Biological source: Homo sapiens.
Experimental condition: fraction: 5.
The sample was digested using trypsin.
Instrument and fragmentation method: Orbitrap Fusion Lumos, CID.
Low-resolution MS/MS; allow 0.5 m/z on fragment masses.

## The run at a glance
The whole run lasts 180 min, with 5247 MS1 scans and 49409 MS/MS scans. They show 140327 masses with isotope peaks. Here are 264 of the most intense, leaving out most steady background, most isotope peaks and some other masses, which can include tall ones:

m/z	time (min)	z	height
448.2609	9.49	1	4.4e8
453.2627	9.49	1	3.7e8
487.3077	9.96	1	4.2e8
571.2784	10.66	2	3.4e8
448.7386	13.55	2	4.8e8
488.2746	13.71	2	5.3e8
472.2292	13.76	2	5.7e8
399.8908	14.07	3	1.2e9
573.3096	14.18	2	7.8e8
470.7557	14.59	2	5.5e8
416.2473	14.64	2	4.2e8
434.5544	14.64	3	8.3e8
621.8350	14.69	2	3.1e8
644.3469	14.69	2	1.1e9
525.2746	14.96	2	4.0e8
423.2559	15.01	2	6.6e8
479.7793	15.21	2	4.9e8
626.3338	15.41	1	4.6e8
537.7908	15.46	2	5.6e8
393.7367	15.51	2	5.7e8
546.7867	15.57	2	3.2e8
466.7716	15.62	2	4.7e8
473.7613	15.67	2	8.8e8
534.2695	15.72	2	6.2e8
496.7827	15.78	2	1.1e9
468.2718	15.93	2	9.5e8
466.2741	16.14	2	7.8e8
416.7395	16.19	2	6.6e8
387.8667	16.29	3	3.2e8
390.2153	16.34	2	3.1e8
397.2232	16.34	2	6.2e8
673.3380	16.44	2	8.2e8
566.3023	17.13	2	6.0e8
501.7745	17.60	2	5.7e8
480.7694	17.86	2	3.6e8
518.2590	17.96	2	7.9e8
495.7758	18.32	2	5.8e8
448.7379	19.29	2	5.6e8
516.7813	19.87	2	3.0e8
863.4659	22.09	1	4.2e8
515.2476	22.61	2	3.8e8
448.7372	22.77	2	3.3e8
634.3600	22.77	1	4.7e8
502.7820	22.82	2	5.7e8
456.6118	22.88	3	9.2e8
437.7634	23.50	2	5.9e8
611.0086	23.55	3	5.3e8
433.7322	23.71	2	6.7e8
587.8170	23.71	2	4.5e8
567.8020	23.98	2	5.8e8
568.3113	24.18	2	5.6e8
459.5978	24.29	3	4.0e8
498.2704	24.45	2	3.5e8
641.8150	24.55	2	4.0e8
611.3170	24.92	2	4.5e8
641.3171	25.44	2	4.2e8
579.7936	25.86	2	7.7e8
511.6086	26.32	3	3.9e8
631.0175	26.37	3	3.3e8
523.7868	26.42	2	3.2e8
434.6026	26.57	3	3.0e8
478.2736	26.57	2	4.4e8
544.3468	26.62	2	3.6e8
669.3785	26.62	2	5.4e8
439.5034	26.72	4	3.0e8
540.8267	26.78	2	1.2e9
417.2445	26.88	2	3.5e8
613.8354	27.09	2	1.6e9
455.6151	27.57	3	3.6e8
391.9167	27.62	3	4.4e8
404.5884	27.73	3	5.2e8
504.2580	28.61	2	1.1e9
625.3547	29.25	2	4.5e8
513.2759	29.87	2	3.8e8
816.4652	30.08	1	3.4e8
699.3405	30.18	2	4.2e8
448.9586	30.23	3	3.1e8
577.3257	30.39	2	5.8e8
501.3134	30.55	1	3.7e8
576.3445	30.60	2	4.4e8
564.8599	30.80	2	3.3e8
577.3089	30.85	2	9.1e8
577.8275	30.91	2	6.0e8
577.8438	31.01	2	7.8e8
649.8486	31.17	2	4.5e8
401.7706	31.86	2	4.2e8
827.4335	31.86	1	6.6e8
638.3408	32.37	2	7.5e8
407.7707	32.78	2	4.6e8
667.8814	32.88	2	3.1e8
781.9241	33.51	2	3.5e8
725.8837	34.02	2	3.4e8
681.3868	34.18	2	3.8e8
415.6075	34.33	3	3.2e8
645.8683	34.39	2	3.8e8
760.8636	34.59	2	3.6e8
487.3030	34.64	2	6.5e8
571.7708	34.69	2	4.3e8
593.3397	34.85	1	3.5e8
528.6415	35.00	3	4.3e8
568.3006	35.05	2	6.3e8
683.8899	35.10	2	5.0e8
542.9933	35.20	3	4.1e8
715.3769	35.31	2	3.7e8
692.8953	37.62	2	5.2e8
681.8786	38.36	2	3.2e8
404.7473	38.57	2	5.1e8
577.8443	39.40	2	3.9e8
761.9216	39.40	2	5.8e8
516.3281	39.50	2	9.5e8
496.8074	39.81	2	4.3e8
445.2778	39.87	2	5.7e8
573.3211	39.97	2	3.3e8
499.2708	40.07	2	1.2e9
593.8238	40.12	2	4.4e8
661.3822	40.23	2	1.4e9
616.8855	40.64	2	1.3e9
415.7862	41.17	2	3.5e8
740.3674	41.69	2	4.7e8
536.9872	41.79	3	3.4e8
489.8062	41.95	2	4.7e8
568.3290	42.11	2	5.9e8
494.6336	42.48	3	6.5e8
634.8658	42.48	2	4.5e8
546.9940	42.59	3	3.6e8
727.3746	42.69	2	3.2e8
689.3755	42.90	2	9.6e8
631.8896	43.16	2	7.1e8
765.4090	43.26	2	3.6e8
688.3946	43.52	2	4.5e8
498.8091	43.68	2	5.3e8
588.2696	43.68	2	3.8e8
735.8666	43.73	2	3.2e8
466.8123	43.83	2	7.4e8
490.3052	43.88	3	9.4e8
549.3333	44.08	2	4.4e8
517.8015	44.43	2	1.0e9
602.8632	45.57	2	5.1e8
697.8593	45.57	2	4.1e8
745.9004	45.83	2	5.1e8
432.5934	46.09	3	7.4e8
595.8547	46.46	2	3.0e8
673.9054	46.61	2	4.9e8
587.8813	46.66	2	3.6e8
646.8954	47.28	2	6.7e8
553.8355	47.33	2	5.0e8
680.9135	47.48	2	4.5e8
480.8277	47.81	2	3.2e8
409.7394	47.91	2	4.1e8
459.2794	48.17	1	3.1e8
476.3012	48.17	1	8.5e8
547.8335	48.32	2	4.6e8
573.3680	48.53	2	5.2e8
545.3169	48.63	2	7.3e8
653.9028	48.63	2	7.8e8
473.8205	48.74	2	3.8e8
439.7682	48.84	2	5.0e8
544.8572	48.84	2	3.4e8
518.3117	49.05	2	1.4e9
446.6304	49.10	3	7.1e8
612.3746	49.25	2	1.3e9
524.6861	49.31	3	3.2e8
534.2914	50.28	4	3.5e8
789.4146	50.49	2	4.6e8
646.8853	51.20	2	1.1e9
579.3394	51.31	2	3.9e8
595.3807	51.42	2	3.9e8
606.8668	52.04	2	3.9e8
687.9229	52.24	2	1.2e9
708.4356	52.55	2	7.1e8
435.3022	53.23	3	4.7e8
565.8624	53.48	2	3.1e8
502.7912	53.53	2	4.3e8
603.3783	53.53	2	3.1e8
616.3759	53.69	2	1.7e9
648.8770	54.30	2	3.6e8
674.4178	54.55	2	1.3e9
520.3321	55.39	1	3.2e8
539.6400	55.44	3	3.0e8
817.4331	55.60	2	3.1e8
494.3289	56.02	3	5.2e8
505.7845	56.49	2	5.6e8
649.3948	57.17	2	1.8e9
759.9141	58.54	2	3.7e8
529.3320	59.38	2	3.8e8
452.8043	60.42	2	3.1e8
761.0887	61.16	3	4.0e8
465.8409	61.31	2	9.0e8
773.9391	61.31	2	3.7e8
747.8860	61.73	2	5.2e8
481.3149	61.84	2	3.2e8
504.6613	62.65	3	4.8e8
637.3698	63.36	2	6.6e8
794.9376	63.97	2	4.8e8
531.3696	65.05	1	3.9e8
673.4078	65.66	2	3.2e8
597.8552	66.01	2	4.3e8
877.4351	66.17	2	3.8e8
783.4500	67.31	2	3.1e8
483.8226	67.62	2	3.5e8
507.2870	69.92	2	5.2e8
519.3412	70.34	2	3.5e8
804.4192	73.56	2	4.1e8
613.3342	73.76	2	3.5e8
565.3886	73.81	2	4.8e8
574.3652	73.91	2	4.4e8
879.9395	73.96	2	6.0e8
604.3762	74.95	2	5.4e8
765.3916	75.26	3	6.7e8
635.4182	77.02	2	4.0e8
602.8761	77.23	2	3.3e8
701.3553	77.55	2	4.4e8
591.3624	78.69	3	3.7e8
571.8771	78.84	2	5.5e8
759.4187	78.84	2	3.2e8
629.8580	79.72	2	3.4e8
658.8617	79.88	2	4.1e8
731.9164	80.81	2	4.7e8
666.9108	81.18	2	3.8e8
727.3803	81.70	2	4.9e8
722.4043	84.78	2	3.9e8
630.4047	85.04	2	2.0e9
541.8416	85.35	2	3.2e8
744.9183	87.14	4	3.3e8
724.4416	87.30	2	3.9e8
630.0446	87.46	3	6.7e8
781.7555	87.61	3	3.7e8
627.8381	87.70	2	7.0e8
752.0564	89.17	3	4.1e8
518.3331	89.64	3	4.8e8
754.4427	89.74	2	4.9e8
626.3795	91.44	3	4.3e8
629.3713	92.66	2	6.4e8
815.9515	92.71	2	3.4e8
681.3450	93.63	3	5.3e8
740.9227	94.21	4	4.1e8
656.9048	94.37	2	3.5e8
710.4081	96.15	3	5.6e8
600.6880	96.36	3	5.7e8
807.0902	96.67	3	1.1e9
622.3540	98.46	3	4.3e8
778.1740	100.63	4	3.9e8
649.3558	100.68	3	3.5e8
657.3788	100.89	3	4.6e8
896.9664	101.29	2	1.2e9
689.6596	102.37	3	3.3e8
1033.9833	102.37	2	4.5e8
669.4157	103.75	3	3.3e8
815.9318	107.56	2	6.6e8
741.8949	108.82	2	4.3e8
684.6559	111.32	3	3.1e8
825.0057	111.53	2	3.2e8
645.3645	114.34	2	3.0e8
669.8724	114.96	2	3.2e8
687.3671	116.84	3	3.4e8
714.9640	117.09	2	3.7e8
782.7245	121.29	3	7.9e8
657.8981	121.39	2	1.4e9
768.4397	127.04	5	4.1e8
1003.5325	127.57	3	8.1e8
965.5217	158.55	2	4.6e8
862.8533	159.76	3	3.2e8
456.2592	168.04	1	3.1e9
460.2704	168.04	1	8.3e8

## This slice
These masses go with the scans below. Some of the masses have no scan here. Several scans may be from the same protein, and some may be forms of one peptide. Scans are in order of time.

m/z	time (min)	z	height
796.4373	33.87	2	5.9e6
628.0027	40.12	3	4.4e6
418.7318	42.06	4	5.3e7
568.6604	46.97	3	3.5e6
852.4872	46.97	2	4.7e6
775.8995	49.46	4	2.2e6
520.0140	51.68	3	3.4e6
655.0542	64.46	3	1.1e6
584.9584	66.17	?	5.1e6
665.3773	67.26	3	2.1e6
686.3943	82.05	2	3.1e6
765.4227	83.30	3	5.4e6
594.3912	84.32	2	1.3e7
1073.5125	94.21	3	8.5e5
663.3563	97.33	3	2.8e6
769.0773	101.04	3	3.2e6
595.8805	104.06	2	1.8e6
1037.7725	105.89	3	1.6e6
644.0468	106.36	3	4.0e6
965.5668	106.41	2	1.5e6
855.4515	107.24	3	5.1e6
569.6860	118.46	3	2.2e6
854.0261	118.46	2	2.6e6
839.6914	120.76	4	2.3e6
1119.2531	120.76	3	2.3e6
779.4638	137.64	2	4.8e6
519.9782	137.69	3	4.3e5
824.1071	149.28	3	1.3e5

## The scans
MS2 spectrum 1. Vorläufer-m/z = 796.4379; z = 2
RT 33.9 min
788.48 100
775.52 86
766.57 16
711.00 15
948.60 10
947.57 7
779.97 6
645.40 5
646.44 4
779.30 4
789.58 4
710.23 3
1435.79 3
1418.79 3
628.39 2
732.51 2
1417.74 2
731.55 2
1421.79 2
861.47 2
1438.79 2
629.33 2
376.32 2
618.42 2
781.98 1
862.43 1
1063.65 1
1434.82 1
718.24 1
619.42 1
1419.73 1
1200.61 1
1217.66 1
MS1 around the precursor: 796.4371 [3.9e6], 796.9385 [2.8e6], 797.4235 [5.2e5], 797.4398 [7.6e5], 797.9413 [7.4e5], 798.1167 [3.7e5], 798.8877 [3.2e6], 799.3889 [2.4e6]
Proposed sequence: none found

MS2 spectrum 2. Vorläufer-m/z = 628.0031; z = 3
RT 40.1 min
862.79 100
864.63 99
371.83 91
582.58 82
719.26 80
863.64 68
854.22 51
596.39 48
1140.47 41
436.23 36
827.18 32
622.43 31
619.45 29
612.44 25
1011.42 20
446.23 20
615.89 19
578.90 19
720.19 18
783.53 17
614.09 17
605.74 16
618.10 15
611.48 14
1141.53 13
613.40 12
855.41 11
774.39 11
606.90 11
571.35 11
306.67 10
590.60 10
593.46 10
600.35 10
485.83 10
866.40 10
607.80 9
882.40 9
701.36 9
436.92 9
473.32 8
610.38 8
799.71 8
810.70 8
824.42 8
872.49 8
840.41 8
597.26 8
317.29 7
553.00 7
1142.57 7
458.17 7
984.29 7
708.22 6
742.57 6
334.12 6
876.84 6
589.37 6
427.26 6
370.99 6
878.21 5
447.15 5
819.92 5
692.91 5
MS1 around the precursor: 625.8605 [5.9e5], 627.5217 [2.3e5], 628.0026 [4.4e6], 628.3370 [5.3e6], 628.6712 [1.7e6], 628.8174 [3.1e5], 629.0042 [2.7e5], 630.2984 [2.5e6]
Proposed sequence: (+229.16)-SEGSEYEEIPK(+229.16)R
Posterior probability: 55%
Next best: (+229.16)-SEGSEYEELPK(+229.16)R [40%]
Protein: Protein PRRC2A (PRRC2A, P48634) (or a close relative)
Fragment ions, assuming the first:
b1	317.29
y4++	371.83
y5++	436.23
b2	446.23
b2 iso1	447.15
y7++	582.58
y3-H2O	611.48
y3-NH3	612.44
y3-NH3 iso1	613.40
b5-H2O	701.36
b5 or y10++	719.26
y4	742.57
y11-H2O++	774.39
y11++	783.53
b11++	854.22
b6	882.40
b7	1011.42
b8	1140.47
b8 iso1	1141.53

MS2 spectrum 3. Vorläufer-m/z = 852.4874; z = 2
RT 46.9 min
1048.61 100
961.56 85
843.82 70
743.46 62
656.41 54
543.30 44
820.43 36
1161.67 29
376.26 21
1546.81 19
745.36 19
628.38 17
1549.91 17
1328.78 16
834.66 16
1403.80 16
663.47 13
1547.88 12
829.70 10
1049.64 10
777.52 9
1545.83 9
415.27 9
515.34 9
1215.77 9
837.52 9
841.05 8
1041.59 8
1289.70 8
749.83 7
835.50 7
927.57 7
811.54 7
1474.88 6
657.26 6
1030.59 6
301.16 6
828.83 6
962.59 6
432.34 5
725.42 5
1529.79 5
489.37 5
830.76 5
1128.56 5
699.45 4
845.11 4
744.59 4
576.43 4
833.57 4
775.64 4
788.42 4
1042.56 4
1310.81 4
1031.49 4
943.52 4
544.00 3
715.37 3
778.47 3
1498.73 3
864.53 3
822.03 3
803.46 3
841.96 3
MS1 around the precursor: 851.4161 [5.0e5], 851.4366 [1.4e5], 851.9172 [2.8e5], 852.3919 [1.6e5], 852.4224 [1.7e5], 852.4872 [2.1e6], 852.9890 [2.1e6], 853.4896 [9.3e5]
Proposed sequence: (+229.16)-ANQISPSNSSLK(+229.16)
Posterior probability: 99%
Protein: B-cell CLL/lymphoma 9-like protein (BCL9L, Q86UU0)
Fragment ions:
b1	301.16
y1	376.26
b2	415.27
y2	489.37
a3	515.34
b3	543.30
y3	576.43
a4	628.38
b4	656.41
b4 iso1	657.26
y4	663.47
a5	715.37
b5-H2O	725.42
b5	743.46
b5 iso1	744.59
y5	777.52
y5 iso1	778.47
prec-H2O++	843.82
y6	864.53
b7	927.57
y7-H2O	943.52
y7	961.56
y7 iso1	962.59
y8-H2O	1030.59
b8	1041.59
b8 iso1	1042.56
y8	1048.61
y8 iso1	1049.64
b9	1128.56
y9	1161.67
b10	1215.77
y10	1289.70
b11-H2O	1310.81
b11	1328.78
y11	1403.80

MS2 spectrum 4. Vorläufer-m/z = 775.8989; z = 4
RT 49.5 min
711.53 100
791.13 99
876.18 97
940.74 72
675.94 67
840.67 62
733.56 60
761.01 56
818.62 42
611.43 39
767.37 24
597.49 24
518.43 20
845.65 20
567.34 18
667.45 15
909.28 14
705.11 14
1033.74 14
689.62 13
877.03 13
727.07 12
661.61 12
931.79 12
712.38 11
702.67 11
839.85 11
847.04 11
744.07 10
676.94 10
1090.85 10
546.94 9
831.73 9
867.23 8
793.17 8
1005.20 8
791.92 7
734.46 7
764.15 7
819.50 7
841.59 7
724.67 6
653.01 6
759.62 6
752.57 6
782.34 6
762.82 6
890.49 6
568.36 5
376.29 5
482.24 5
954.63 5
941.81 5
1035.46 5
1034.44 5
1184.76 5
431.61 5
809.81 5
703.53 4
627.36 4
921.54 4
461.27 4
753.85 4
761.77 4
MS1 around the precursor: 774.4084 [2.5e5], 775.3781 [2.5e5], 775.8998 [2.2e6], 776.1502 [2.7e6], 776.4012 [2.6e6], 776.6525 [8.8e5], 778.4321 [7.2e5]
Proposed sequence: (+229.16)-HAEPEQNWEAVDGSQTETEK(+229.16)K(+229.16)
Posterior probability: 99%
Protein: Cation-independent mannose-6-phosphate receptor (IGF2R, P11717)
Fragment ions:
y1	376.29
b6++	461.27
b7++	518.43
y5++	546.94
b3	567.34
b3 iso1	568.36
y6++	597.49
b8++	611.43
y7++	661.61
b9++	675.94
y14+++	689.62
y8++	705.11
b10++	711.53
y2	733.56
y2 iso1	734.46
b11++	761.01
y10++	791.13
b12++	818.62
y11++	840.67
y18+++ or y3-NH3	845.65
b13++	847.04
y12++	876.18
b14++	890.49
b20+++	909.28
b6	921.54
y13++	940.74
b15++	954.63
b16++	1005.20
y14++	1033.74
b7	1035.46
y15++	1090.85
b19++	1184.76

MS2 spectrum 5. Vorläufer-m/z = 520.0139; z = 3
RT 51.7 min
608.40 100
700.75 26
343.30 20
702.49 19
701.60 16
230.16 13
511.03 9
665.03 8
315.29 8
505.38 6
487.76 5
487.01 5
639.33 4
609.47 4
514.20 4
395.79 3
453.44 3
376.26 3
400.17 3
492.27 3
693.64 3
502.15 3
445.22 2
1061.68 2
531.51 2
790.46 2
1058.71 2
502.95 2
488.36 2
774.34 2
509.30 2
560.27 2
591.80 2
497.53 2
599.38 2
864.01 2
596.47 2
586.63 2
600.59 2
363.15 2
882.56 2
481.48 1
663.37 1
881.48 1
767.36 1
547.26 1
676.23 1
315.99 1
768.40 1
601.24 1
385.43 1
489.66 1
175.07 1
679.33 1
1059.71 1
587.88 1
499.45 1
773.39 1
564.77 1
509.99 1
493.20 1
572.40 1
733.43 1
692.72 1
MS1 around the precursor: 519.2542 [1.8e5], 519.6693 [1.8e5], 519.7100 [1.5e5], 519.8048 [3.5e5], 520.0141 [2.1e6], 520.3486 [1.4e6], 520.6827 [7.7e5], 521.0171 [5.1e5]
Proposed sequence: (+229.16)-IPTQVGK(+229.16)K(+229.16)
Posterior probability: 99%
Protein: Rab11 family-interacting protein 1 (RAB11FIP1, Q6WKZ4)
Fragment ions:
a1	315.29
b1	343.30
y1	376.26
y3++	395.79
y4++	445.22
prec-H2O+++	514.20
y7++	608.40
y3	790.46

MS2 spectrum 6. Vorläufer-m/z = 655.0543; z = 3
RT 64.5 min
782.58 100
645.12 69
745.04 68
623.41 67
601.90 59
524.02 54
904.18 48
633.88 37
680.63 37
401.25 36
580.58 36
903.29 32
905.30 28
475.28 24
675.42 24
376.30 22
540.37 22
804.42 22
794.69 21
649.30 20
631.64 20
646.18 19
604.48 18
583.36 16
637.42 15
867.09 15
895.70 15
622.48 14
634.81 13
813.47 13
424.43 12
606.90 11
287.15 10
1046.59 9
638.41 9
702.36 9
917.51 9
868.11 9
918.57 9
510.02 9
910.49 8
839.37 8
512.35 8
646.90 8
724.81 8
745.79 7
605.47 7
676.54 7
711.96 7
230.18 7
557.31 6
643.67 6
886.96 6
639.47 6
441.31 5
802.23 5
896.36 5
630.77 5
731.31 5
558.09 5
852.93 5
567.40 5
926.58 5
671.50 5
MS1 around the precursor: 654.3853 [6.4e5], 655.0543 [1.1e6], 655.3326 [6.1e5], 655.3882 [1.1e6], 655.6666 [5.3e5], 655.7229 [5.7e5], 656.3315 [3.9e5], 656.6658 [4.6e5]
Proposed sequence: (+229.16)-MK(+229.16)EAQLEAEVK(+229.16)
Posterior probability: 99%
Protein: Golgi-associated PDZ and coiled-coil motif-containing protein (GOPC, Q9HD26)
Fragment ions:
y1	376.30
b3++	424.43
y2	475.28
b5++	524.02
b6++	580.58
y3	604.48
y3 iso1	605.47
y9++	623.41
b7++	645.12
prec-H2O+++	649.30
b8-H2O++	671.50
y4	675.42
y4 iso1	676.54
b8++	680.63
b9++	745.04
b10++	794.69
y10++	802.23
y5	804.42
y6	917.51
b5	1046.59

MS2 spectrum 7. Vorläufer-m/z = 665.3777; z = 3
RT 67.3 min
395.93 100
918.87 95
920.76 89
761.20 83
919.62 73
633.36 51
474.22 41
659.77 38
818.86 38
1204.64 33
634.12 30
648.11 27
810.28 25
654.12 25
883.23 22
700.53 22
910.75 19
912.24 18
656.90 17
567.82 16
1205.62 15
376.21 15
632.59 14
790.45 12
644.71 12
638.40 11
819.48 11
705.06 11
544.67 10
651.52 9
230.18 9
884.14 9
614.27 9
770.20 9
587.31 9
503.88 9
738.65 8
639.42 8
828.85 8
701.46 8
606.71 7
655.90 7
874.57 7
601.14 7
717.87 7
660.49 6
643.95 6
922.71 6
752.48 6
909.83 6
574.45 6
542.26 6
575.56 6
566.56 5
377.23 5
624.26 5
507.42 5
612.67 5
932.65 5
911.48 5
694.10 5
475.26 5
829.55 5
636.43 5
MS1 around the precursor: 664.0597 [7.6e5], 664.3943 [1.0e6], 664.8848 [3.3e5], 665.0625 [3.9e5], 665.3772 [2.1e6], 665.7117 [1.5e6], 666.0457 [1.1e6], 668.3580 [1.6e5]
Proposed sequence: (+229.16)-EDLLC(+57.02)GATDGK(+229.16)K(+229.16)
Posterior probability: 99%
Protein: Cation-independent mannose-6-phosphate receptor (IGF2R, P11717)
Fragment ions:
y1	376.21
y3++	395.93
b2	474.22
b2 iso1	475.26
y5++	503.88
y7++	567.82
b3	587.31
y8++	648.11
prec-H2O+++	659.77
b4	700.53
b4 iso1	701.46
y10++	761.20
y3	790.45
b11++ or y11-NH3++	810.28
y11++	818.86
b9	1204.64
b9 iso1	1205.62

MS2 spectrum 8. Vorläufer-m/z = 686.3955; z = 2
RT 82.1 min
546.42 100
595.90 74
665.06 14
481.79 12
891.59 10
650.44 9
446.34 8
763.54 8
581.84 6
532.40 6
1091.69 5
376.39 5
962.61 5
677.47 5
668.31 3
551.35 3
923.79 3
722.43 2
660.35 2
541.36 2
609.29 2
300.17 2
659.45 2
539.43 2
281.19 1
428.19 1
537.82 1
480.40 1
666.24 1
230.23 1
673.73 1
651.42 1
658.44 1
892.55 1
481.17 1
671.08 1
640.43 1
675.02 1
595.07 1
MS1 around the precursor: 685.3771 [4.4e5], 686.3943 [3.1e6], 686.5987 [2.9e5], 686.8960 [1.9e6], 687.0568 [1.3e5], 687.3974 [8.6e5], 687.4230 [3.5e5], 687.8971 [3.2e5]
Proposed sequence: (+229.16)-HIAVLQAEVY
Posterior probability: 99%
Protein: Golgi-associated PDZ and coiled-coil motif-containing protein (GOPC, Q9HD26)
Fragment ions:
y2	281.19
b6++	446.34
b7++	481.79
b8++	546.42
b3	551.35
b9++	595.90
b4	650.44
b4 iso1	651.42
prec-H2O++	677.47
y6	722.43
b5	763.54
b6	891.59
b7	962.61
b8	1091.69

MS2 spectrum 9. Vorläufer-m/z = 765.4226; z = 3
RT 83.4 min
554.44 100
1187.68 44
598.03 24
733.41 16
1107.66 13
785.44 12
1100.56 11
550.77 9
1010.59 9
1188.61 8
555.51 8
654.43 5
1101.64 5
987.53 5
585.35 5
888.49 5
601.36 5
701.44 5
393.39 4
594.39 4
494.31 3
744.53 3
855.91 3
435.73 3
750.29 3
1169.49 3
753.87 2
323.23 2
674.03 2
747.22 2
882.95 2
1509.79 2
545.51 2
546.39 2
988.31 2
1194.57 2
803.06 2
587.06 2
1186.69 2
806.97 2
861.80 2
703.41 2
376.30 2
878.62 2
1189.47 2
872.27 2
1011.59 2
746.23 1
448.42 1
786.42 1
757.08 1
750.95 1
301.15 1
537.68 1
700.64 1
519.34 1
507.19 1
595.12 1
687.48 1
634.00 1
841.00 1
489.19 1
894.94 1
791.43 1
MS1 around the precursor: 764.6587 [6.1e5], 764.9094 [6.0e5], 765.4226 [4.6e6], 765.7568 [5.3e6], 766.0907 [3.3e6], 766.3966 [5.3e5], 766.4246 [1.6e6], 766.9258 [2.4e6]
Proposed sequence: (+229.16)-EQQSWVISPPQPSPQK(+229.16)
Posterior probability: 99%
Protein: Calmodulin-regulated spectrin-associated protein 2 (CAMSAP2, Q08AD1)
Fragment ions:
y5++	393.39
b6++	494.31
b7++	550.77
y8++	554.44
b8-H2O++	585.35
b8++	594.39
y9++	598.03
y3	601.36
y10++	654.43
y5	785.44
y5 iso1	786.42
b5	888.49
b6	987.53
y7	1010.59
y7 iso1	1011.59
b7	1100.56
b7 iso1	1101.64
y8	1107.66
b8	1187.68
b8 iso1	1188.61
b11	1509.79

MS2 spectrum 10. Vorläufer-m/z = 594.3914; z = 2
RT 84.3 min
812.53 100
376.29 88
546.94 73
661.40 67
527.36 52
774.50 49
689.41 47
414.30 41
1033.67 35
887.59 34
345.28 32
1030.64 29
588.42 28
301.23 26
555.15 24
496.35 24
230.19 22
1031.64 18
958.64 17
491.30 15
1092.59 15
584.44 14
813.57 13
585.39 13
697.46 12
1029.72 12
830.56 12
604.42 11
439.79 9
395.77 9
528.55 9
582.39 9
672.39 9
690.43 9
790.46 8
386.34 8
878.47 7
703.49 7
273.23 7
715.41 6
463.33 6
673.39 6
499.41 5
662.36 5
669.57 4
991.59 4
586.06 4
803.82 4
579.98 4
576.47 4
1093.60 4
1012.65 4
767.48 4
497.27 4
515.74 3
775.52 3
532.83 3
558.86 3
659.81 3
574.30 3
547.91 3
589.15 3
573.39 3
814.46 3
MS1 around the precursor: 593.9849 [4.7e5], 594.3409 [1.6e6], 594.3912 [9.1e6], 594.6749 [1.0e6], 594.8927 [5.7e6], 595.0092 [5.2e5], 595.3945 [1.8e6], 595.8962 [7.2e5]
Proposed sequence: (+229.16)-ALLGLDK(+229.16)
Posterior probability: 99%
Protein: Rab11 family-interacting protein 1 (RAB11FIP1, Q6WKZ4)
Fragment ions:
a1	273.23
b1	301.23
y1	376.29
a2	386.34
b2	414.30
y2	491.30
a3	499.41
b3	527.36
b3 iso1	528.55
b4	584.44
y3	604.42
y4	661.40
y4 iso1	662.36
a5	669.57
b5	697.46
y5	774.50
y5 iso1	775.52
b6	812.53
b6 iso1	813.57
y6	887.59

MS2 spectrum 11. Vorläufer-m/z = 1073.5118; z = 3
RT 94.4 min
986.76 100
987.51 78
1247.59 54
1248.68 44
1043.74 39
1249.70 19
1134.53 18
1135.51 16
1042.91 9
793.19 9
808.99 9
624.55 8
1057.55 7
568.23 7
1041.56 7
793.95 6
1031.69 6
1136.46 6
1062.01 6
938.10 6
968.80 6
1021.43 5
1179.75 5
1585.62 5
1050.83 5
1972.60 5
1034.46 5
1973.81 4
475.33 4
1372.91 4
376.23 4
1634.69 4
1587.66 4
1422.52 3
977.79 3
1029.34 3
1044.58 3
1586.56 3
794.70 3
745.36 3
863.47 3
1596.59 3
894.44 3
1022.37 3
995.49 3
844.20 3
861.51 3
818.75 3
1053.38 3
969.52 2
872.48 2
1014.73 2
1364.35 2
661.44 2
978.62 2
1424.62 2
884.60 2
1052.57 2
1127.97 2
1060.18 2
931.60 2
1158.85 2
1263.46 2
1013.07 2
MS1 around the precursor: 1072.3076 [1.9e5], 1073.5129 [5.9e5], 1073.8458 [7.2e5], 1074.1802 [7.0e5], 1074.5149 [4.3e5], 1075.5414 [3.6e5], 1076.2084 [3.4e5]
Proposed sequence: (+229.16)-DSGSDTASAIIPSTTPSVDS(+79.97)DDESVVK(+229.16)
Posterior probability: 40%
Next best: (+229.16)-DSGSDTASAIIPSTTPS(+79.97)VDSDDESVVK(+229.16) [30%]; (+229.16)-DSGSDTASAIIPSTTPSVDSDDES(+79.97)VVK(+229.16) [10%]; (+229.16)-DSGSDTASAIIPSTT(+79.97)PSVDSDDESVVK(+229.16) [5%]
Protein: Rab11 family-interacting protein 1 (RAB11FIP1, Q6WKZ4)
Fragment ions, assuming the first:
y1	376.23
y2	475.33
b11++	624.55
y4	661.44
y12++	793.19
y13++	844.20
b7	863.47
y14++	894.44
y16++	986.76
b9	1021.43
b9 iso1	1022.37
y17++	1042.91
b10	1134.53
b10 iso1	1135.51
b11	1247.59
b11 iso1	1248.68
y12	1585.62
y12 iso1	1586.56

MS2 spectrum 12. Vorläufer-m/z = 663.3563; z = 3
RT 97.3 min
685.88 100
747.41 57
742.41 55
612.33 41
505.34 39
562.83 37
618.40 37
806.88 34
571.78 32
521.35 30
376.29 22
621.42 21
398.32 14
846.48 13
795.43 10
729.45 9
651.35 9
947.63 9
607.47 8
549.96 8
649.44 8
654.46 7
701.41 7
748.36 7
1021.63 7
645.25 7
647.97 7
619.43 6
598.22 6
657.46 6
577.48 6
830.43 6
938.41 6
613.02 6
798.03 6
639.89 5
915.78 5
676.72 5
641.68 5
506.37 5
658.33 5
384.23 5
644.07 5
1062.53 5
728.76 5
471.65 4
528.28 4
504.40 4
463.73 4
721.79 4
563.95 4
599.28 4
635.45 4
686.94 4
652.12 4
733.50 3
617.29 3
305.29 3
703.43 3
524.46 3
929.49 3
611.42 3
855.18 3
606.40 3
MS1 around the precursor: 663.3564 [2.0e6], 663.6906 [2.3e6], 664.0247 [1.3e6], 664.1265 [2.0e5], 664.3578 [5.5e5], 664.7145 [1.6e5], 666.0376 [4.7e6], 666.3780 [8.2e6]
Proposed sequence: (+229.16)-EWLHMDTVELEK(+229.16)
Posterior probability: 99%
Protein: RNA polymerase II-associated protein 1 (RPAP1, Q9BWH6)
Fragment ions:
y1	376.29
b4++	398.32
y2	505.34
y2 iso1	506.37
b6++	521.35
b7-H2O++	562.83
b7++	571.78
b8-H2O++	612.33
y3	618.40
y3 iso1	619.43
b8++	621.42
b9++	685.88
y4-H2O	729.45
b10++	742.41
y4	747.41
y4 iso1	748.36
b4	795.43
b11++	806.88
y5	846.48
y6	947.63
y7	1062.53

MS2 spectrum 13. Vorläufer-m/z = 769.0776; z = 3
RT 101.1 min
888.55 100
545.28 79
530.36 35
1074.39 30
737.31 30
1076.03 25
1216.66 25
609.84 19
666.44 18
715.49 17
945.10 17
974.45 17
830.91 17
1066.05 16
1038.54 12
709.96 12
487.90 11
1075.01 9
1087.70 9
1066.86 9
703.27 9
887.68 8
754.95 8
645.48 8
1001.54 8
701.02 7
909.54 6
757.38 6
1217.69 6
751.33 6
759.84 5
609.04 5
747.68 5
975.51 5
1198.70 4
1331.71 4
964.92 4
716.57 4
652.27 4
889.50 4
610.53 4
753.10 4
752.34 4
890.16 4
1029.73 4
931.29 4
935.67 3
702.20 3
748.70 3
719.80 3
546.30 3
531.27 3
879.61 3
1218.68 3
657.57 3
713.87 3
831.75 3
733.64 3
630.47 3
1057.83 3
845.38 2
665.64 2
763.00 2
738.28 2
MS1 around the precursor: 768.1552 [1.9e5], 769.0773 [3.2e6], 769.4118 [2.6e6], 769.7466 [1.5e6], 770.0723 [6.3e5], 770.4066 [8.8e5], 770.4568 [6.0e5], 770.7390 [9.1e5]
Proposed sequence: (+229.16)-EEK(+229.16)EDEISLEDLIER
Posterior probability: 99%
Protein: Zinc finger CCCH domain-containing protein 15 (ZC3H15, Q8WU90)
Fragment ions:
y8++ or b4++	487.90
y4	530.36
y4 iso1	531.27
b5++	545.28
y10++	609.04
b6++	609.84
y5	645.48
y11++ or b7++	666.44
b8++	709.96
b10++	830.91
y7	887.68
b11++	888.55
y13++	909.54
b12++	945.10
y8 or b4	974.45
b13++	1001.54
b14++	1066.05
y9	1087.70
y10	1216.66
y10 iso1	1217.69

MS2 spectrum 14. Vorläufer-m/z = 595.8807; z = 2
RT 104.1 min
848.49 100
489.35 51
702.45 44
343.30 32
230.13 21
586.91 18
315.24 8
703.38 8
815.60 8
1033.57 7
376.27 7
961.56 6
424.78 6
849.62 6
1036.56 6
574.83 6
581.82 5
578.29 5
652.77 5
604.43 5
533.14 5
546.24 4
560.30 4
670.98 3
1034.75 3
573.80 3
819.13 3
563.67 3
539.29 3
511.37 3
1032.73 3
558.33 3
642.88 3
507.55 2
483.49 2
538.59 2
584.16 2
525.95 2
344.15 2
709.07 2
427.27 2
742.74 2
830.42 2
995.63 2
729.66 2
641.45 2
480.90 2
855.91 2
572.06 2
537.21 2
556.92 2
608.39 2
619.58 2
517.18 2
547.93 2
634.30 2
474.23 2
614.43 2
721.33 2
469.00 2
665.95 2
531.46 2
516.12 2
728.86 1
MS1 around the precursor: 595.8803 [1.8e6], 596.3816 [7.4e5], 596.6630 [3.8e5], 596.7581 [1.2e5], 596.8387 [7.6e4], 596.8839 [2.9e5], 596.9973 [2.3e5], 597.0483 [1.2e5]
Proposed sequence: no reliable match

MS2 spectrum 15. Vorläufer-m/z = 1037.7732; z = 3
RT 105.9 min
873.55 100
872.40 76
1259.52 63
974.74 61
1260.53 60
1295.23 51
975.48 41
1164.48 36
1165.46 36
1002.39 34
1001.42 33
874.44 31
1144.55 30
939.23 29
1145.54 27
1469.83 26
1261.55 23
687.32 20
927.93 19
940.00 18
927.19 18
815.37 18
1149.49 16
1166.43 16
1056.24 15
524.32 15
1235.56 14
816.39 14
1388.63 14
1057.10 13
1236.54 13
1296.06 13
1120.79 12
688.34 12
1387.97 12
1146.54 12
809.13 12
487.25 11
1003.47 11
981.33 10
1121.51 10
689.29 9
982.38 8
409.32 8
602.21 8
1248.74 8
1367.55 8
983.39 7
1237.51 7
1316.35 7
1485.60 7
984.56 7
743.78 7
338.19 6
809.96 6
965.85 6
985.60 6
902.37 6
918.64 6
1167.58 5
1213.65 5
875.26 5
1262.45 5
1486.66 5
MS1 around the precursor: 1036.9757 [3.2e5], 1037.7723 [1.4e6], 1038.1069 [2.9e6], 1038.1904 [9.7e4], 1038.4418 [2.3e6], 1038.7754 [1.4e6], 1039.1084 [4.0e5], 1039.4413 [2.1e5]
Proposed sequence: (+229.16)-SGYDYSELDPEMEMAYEGQYDAYR
Posterior probability: 99%
Protein: A-kinase anchor protein 8-like (AKAP8L, Q9ULX6)
Fragment ions:
y2	338.19
y3	409.32
y4	524.32
y5	687.32
b12++	809.13
y6 or b5	815.37
y7	872.40
b13++	873.55
b6	902.37
y15++	927.19
b14++	939.23
b15++	974.74
y16-H2O++	975.48
y8	1001.42
b16++	1056.24
b17++	1120.79
b8	1144.55
b8 iso1	1145.54
y9	1164.48
y10	1235.56
y10 iso1	1236.54
b9	1259.52
b9 iso1	1260.53
b22++	1387.97
b11	1485.60
b11 iso1	1486.66

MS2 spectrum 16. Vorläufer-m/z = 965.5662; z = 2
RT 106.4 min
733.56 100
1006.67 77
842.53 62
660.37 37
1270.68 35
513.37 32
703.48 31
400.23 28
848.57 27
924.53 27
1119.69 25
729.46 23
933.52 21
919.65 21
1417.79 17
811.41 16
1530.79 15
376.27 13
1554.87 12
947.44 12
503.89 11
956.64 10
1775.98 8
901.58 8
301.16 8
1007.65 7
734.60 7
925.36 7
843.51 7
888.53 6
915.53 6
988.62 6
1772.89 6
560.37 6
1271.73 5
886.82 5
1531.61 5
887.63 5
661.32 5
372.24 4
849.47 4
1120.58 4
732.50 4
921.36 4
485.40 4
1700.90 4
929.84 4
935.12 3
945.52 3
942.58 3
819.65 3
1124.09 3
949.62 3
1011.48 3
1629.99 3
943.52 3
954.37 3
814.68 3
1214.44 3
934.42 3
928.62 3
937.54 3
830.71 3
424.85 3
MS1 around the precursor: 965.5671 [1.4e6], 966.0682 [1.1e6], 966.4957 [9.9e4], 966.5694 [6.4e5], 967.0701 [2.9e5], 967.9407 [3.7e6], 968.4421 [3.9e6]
Proposed sequence: (+229.16)-AVIFC(+47.98)LSADK(+229.16)K(+229.16)
Posterior probability: 90%
Protein: Destrin (DSTN, P60981)
Fragment ions:
b1	301.16
a2	372.24
y1	376.27
b2	400.23
a3	485.40
y5++	503.89
b3	513.37
y6++	560.37
b4	660.37
b4 iso1	661.32
y2	733.56
y2 iso1	734.60
b5	811.41
y3	848.57
y3 iso1	849.47
y4-H2O	901.58
y4	919.65
b6	924.53
b6 iso1	925.36
prec-H2O++	956.64
y5-H2O	988.62
y5	1006.67
y5 iso1	1007.65
b7	1011.48
y6	1119.69
y6 iso1	1120.58
y7	1270.68
y7 iso1	1271.73
y8	1417.79
y9	1530.79
y9 iso1	1531.61
b10	1554.87
y10	1629.99

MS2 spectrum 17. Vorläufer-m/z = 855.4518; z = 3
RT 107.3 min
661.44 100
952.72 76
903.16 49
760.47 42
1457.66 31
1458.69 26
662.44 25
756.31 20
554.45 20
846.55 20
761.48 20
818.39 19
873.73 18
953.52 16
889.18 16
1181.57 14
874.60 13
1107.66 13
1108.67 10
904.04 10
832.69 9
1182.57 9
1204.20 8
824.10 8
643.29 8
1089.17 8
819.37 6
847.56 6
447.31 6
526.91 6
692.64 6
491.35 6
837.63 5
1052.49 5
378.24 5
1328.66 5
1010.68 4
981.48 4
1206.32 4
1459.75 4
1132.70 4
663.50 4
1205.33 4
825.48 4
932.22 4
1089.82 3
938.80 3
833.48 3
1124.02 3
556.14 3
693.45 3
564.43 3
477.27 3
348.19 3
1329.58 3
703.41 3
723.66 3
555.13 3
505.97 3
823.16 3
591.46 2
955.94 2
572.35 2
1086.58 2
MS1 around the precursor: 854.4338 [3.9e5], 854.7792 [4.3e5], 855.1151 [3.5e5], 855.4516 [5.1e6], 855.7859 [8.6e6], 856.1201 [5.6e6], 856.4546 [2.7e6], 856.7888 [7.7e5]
Proposed sequence: (+229.16)-ASPAFDYAEFEPHIVPSTK(+229.16)
Posterior probability: 99%
Protein: Surfeit locus protein 2 (SURF2, Q15527)
Fragment ions:
y2	477.27
y7++	505.97
y8++	554.45
y3	564.43
b9++	591.46
y4	661.44
y4 iso1	662.44
y10++	692.64
b5	703.41
y5	760.47
y5 iso1	761.48
b6	818.39
b6 iso1	819.37
b13++	846.55
y6 or y13++	873.73
b14++	903.16
b15++	952.72
b7	981.48
y7	1010.68
b8	1052.49
y17++	1089.17
y8	1107.66
y8 iso1	1108.67
y18++	1132.70
b9	1181.57
b9 iso1	1182.57
b10	1328.66
b10 iso1	1329.58
b11	1457.66
b11 iso1	1458.69

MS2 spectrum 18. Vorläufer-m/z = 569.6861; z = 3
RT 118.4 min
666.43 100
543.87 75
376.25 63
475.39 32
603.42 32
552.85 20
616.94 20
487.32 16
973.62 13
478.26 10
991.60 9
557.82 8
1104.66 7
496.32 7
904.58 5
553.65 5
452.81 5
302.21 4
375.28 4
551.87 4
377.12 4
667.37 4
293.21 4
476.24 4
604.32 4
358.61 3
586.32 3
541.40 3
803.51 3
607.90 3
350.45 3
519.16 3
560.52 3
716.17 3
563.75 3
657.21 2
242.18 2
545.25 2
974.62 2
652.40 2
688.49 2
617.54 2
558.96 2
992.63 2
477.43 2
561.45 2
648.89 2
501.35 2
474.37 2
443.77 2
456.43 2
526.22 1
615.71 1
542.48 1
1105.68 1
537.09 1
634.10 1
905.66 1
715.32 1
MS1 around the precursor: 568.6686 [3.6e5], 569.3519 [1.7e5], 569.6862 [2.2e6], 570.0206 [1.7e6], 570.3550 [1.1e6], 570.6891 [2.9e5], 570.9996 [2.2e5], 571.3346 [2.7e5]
Proposed sequence: (+229.16)-LVVFDTSLQVK(+229.16)
Posterior probability: 99%
Protein: 5'-AMP-activated protein kinase subunit gamma-1 (PRKAG1, P54619)
Fragment ions:
y3++	302.21
y1	376.25
y1 iso1	377.12
y2	475.39
y2 iso1	476.24
b7-H2O++	487.32
b7++	496.32
b3	541.40
b3 iso1	542.48
b8-H2O++	543.87
b8++	552.85
y3	603.42
y3 iso1	604.32
b9-H2O++	607.90
b9++	616.94
b10++	666.43
b4	688.49
b7-H2O	973.62
b7-H2O iso1	974.62
b7	991.60
b7 iso1	992.63
b8	1104.66
b8 iso1	1105.68

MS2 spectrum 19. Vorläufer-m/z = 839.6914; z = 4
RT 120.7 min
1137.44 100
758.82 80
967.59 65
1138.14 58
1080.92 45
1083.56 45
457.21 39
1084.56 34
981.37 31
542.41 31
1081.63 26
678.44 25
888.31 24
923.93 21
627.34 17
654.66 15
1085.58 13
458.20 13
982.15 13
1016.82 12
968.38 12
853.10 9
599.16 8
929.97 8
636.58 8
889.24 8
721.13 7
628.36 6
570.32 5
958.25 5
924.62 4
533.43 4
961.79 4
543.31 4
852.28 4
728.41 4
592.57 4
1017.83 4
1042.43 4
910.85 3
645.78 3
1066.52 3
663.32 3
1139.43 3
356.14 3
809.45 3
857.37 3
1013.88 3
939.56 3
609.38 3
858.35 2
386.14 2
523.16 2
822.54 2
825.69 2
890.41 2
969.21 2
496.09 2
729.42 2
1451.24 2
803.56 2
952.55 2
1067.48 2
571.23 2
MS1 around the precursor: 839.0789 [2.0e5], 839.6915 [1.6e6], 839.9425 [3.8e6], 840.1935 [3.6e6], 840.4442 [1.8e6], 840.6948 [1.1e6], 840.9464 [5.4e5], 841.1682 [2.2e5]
Proposed sequence: (+229.16)-TTPEGSELNIPHVVAWAQIPEETGLPQGR
Posterior probability: 90%
Protein: Calmodulin-regulated spectrin-associated protein 2 (CAMSAP2, Q08AD1)
Fragment ions:
y4	457.21
y4 iso1	458.20
y10++	542.41
y5	570.32
y5 iso1	571.23
y11++	599.16
y6-H2O	609.38
y6	627.34
y6 iso1	628.36
b10++	636.58
y7	728.41
y7 iso1	729.42
y8	857.37
b15++	888.31
b16++	981.37
b17++	1016.82
y10-NH3	1066.52
y10-NH3 iso1	1067.48
b18++	1080.92
y10	1083.56
y10 iso1	1084.56
b19++	1137.44

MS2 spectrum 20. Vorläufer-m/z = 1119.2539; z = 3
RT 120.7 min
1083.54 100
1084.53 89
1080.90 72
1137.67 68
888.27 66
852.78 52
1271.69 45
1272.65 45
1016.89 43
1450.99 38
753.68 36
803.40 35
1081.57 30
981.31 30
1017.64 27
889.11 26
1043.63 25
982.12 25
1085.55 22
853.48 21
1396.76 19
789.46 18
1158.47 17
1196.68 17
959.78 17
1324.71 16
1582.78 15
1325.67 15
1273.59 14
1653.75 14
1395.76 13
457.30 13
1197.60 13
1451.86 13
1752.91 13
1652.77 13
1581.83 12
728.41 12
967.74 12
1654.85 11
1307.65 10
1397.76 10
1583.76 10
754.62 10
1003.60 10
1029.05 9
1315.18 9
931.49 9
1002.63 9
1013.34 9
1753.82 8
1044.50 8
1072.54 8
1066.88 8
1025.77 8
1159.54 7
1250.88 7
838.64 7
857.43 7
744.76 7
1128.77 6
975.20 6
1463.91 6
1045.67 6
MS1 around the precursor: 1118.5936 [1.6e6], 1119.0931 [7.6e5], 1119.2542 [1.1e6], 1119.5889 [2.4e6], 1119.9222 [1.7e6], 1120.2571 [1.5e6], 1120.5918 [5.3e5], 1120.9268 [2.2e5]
The same neutral mass as scan 19, in a different charge state and at about the same time. The peaks in common include that scan's b15++, b16++, b17++, b18++, y4, y7, y8 and y10.
Proposed sequence: (+229.16)-TTPEGSELNIPHVVAWAQIPEETGLPQGR
Posterior probability: 99%
Protein: Calmodulin-regulated spectrin-associated protein 2 (CAMSAP2, Q08AD1)
Fragment ions:
y4	457.30
y7	728.41
b12++	753.68
b13++ or y22-H2O+++	803.40
b14++	852.78
y8	857.43
b15++	888.27
b7	931.49
b16++	981.31
b17++	1016.89
b18++	1080.90
y10	1083.54
b9	1158.47
b9 iso1	1159.54
y11	1196.68
y11 iso1	1197.60
b10	1271.69
b10 iso1	1272.65
y12-NH3	1307.65
y12	1324.71
y12 iso1	1325.67
y13	1395.76
y14	1581.83
b28-NH3++ or b28-H2O++	1582.78
y15	1652.77
y15 iso1	1653.75

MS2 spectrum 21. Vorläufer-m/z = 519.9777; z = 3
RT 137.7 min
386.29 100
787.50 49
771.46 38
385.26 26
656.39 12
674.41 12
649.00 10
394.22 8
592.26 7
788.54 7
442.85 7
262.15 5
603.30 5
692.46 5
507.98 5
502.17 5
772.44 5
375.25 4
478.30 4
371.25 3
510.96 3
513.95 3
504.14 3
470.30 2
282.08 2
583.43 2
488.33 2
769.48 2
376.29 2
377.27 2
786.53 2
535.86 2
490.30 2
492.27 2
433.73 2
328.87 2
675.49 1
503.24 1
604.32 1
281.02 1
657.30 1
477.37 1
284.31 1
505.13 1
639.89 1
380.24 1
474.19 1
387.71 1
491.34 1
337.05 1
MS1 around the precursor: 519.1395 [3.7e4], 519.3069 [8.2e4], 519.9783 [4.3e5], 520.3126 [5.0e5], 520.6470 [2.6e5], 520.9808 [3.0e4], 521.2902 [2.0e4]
Proposed sequence: (+229.16)-FLPSLPADLLSR
Posterior probability: 99%
Protein: Testis-expressed protein 10 (TEX10, Q9NXF1)
Fragment ions:
y2	262.15
y3	375.25
b5-H2O++	385.26
y7++	386.29
y4-H2O	470.30
b9++	592.26
y5	603.30
y5 iso1	604.32
b10++	649.00
b4-H2O or y6-H2O	656.39
y6 or b4	674.41
b11++	692.46
y7	771.46
y7 iso1	772.44
b5	787.50
b5 iso1	788.54

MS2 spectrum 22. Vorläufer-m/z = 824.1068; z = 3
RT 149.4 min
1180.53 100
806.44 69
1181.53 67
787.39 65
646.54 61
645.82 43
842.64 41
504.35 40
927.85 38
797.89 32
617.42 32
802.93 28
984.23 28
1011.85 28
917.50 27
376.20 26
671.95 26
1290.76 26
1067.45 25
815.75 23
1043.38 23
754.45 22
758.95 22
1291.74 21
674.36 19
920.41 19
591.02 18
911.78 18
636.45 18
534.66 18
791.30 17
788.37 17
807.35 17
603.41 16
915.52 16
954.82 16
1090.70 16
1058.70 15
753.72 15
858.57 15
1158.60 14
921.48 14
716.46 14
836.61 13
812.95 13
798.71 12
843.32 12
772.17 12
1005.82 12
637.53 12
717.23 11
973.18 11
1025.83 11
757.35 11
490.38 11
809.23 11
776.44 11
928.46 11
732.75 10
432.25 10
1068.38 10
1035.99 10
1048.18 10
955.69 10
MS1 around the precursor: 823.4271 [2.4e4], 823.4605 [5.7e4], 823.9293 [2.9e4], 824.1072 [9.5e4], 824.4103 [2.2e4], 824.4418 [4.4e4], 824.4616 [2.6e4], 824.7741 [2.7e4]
Proposed sequence: (+229.16)-C(+57.02)AAC(+57.02)DLFIPMQFGIIQK(+229.16)
Posterior probability: 99%
Protein: A-kinase anchor protein 8-like (AKAP8L, Q9ULX6)
Fragment ions:
y1	376.20
y2	504.35
b8++	591.02
y3	617.42
y9++	645.82
y11++	776.44
y5	787.39
y5 iso1	788.37
b12++	842.64
y6-NH3	917.50
b6	920.41
b6 iso1	921.48
b14++	927.85
b15++	984.23
y15++	1005.82
b16++	1048.18
b7	1067.45
b7 iso1	1068.38
b8	1180.53
b8 iso1	1181.53
y9	1290.76
y9 iso1	1291.74

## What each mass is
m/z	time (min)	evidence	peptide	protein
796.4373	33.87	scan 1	no label	-
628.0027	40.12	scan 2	(+229.16)-SEGSEYEEIPK(+229.16)R (I or L uncertain)	PRRC2A (or a close relative)
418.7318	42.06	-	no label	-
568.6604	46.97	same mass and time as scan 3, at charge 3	(+229.16)-ANQISPSNSSLK(+229.16)	BCL9L
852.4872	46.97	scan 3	(+229.16)-ANQISPSNSSLK(+229.16)	BCL9L
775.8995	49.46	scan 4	(+229.16)-HAEPEQNWEAVDGSQTETEK(+229.16)K(+229.16)	IGF2R
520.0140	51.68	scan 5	(+229.16)-IPTQVGK(+229.16)K(+229.16)	RAB11FIP1
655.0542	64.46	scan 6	(+229.16)-MK(+229.16)EAQLEAEVK(+229.16)	GOPC
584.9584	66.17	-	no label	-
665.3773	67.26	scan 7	(+229.16)-EDLLC(+57.02)GATDGK(+229.16)K(+229.16)	IGF2R
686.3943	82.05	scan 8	(+229.16)-HIAVLQAEVY	GOPC
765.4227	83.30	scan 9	(+229.16)-EQQSWVISPPQPSPQK(+229.16)	CAMSAP2
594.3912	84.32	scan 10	(+229.16)-ALLGLDK(+229.16)	RAB11FIP1
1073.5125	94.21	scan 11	(+229.16)-DSGSDTASAIIPSTTPSVDS(+79.97)DDESVVK(+229.16) (site uncertain)	RAB11FIP1
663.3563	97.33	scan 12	(+229.16)-EWLHMDTVELEK(+229.16)	RPAP1
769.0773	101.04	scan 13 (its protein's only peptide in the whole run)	(+229.16)-EEK(+229.16)EDEISLEDLIER	ZC3H15 (rests on one peptide)
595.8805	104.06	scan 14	no label	-
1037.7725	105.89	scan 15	(+229.16)-SGYDYSELDPEMEMAYEGQYDAYR	AKAP8L
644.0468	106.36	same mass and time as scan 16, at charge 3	(+229.16)-AVIFC(+47.98)LSADK(+229.16)K(+229.16)	DSTN
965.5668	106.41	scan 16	(+229.16)-AVIFC(+47.98)LSADK(+229.16)K(+229.16)	DSTN
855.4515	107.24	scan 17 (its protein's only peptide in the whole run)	(+229.16)-ASPAFDYAEFEPHIVPSTK(+229.16)	SURF2 (rests on one peptide)
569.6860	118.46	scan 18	(+229.16)-LVVFDTSLQVK(+229.16)	PRKAG1
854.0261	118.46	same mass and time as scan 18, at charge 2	(+229.16)-LVVFDTSLQVK(+229.16)	PRKAG1
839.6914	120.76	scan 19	(+229.16)-TTPEGSELNIPHVVAWAQIPEETGLPQGR	CAMSAP2
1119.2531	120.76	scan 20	(+229.16)-TTPEGSELNIPHVVAWAQIPEETGLPQGR	CAMSAP2
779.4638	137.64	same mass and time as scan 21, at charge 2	(+229.16)-FLPSLPADLLSR	TEX10
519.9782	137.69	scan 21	(+229.16)-FLPSLPADLLSR	TEX10
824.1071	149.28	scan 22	(+229.16)-C(+57.02)AAC(+57.02)DLFIPMQFGIIQK(+229.16)	AKAP8L

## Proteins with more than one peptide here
- Scans 4 and 7: 2 peptides of Cation-independent mannose-6-phosphate receptor (IGF2R, P11717). These scans cover residues 471-482 and 492-512 of its 2491 residues.
- Scans 5, 10 and 11: 3 peptides of Rab11 family-interacting protein 1 (RAB11FIP1, Q6WKZ4). These scans cover residues 96-102, 183-209 and 1272-1279 of its 1283 residues.
- Scans 6 and 8: 2 peptides of Golgi-associated PDZ and coiled-coil motif-containing protein (GOPC, Q9HD26). These scans cover residues 170-180 and 192-201 of its 462 residues.
- Scans 9, 19 and 20: 2 peptides of Calmodulin-regulated spectrin-associated protein 2 (CAMSAP2, Q08AD1). These scans cover residues 723-751 and 924-939 of its 1489 residues.
- Scans 15 and 22: 2 peptides of A-kinase anchor protein 8-like (AKAP8L, Q9ULX6). These scans cover residues 142-165 and 484-500 of its 646 residues.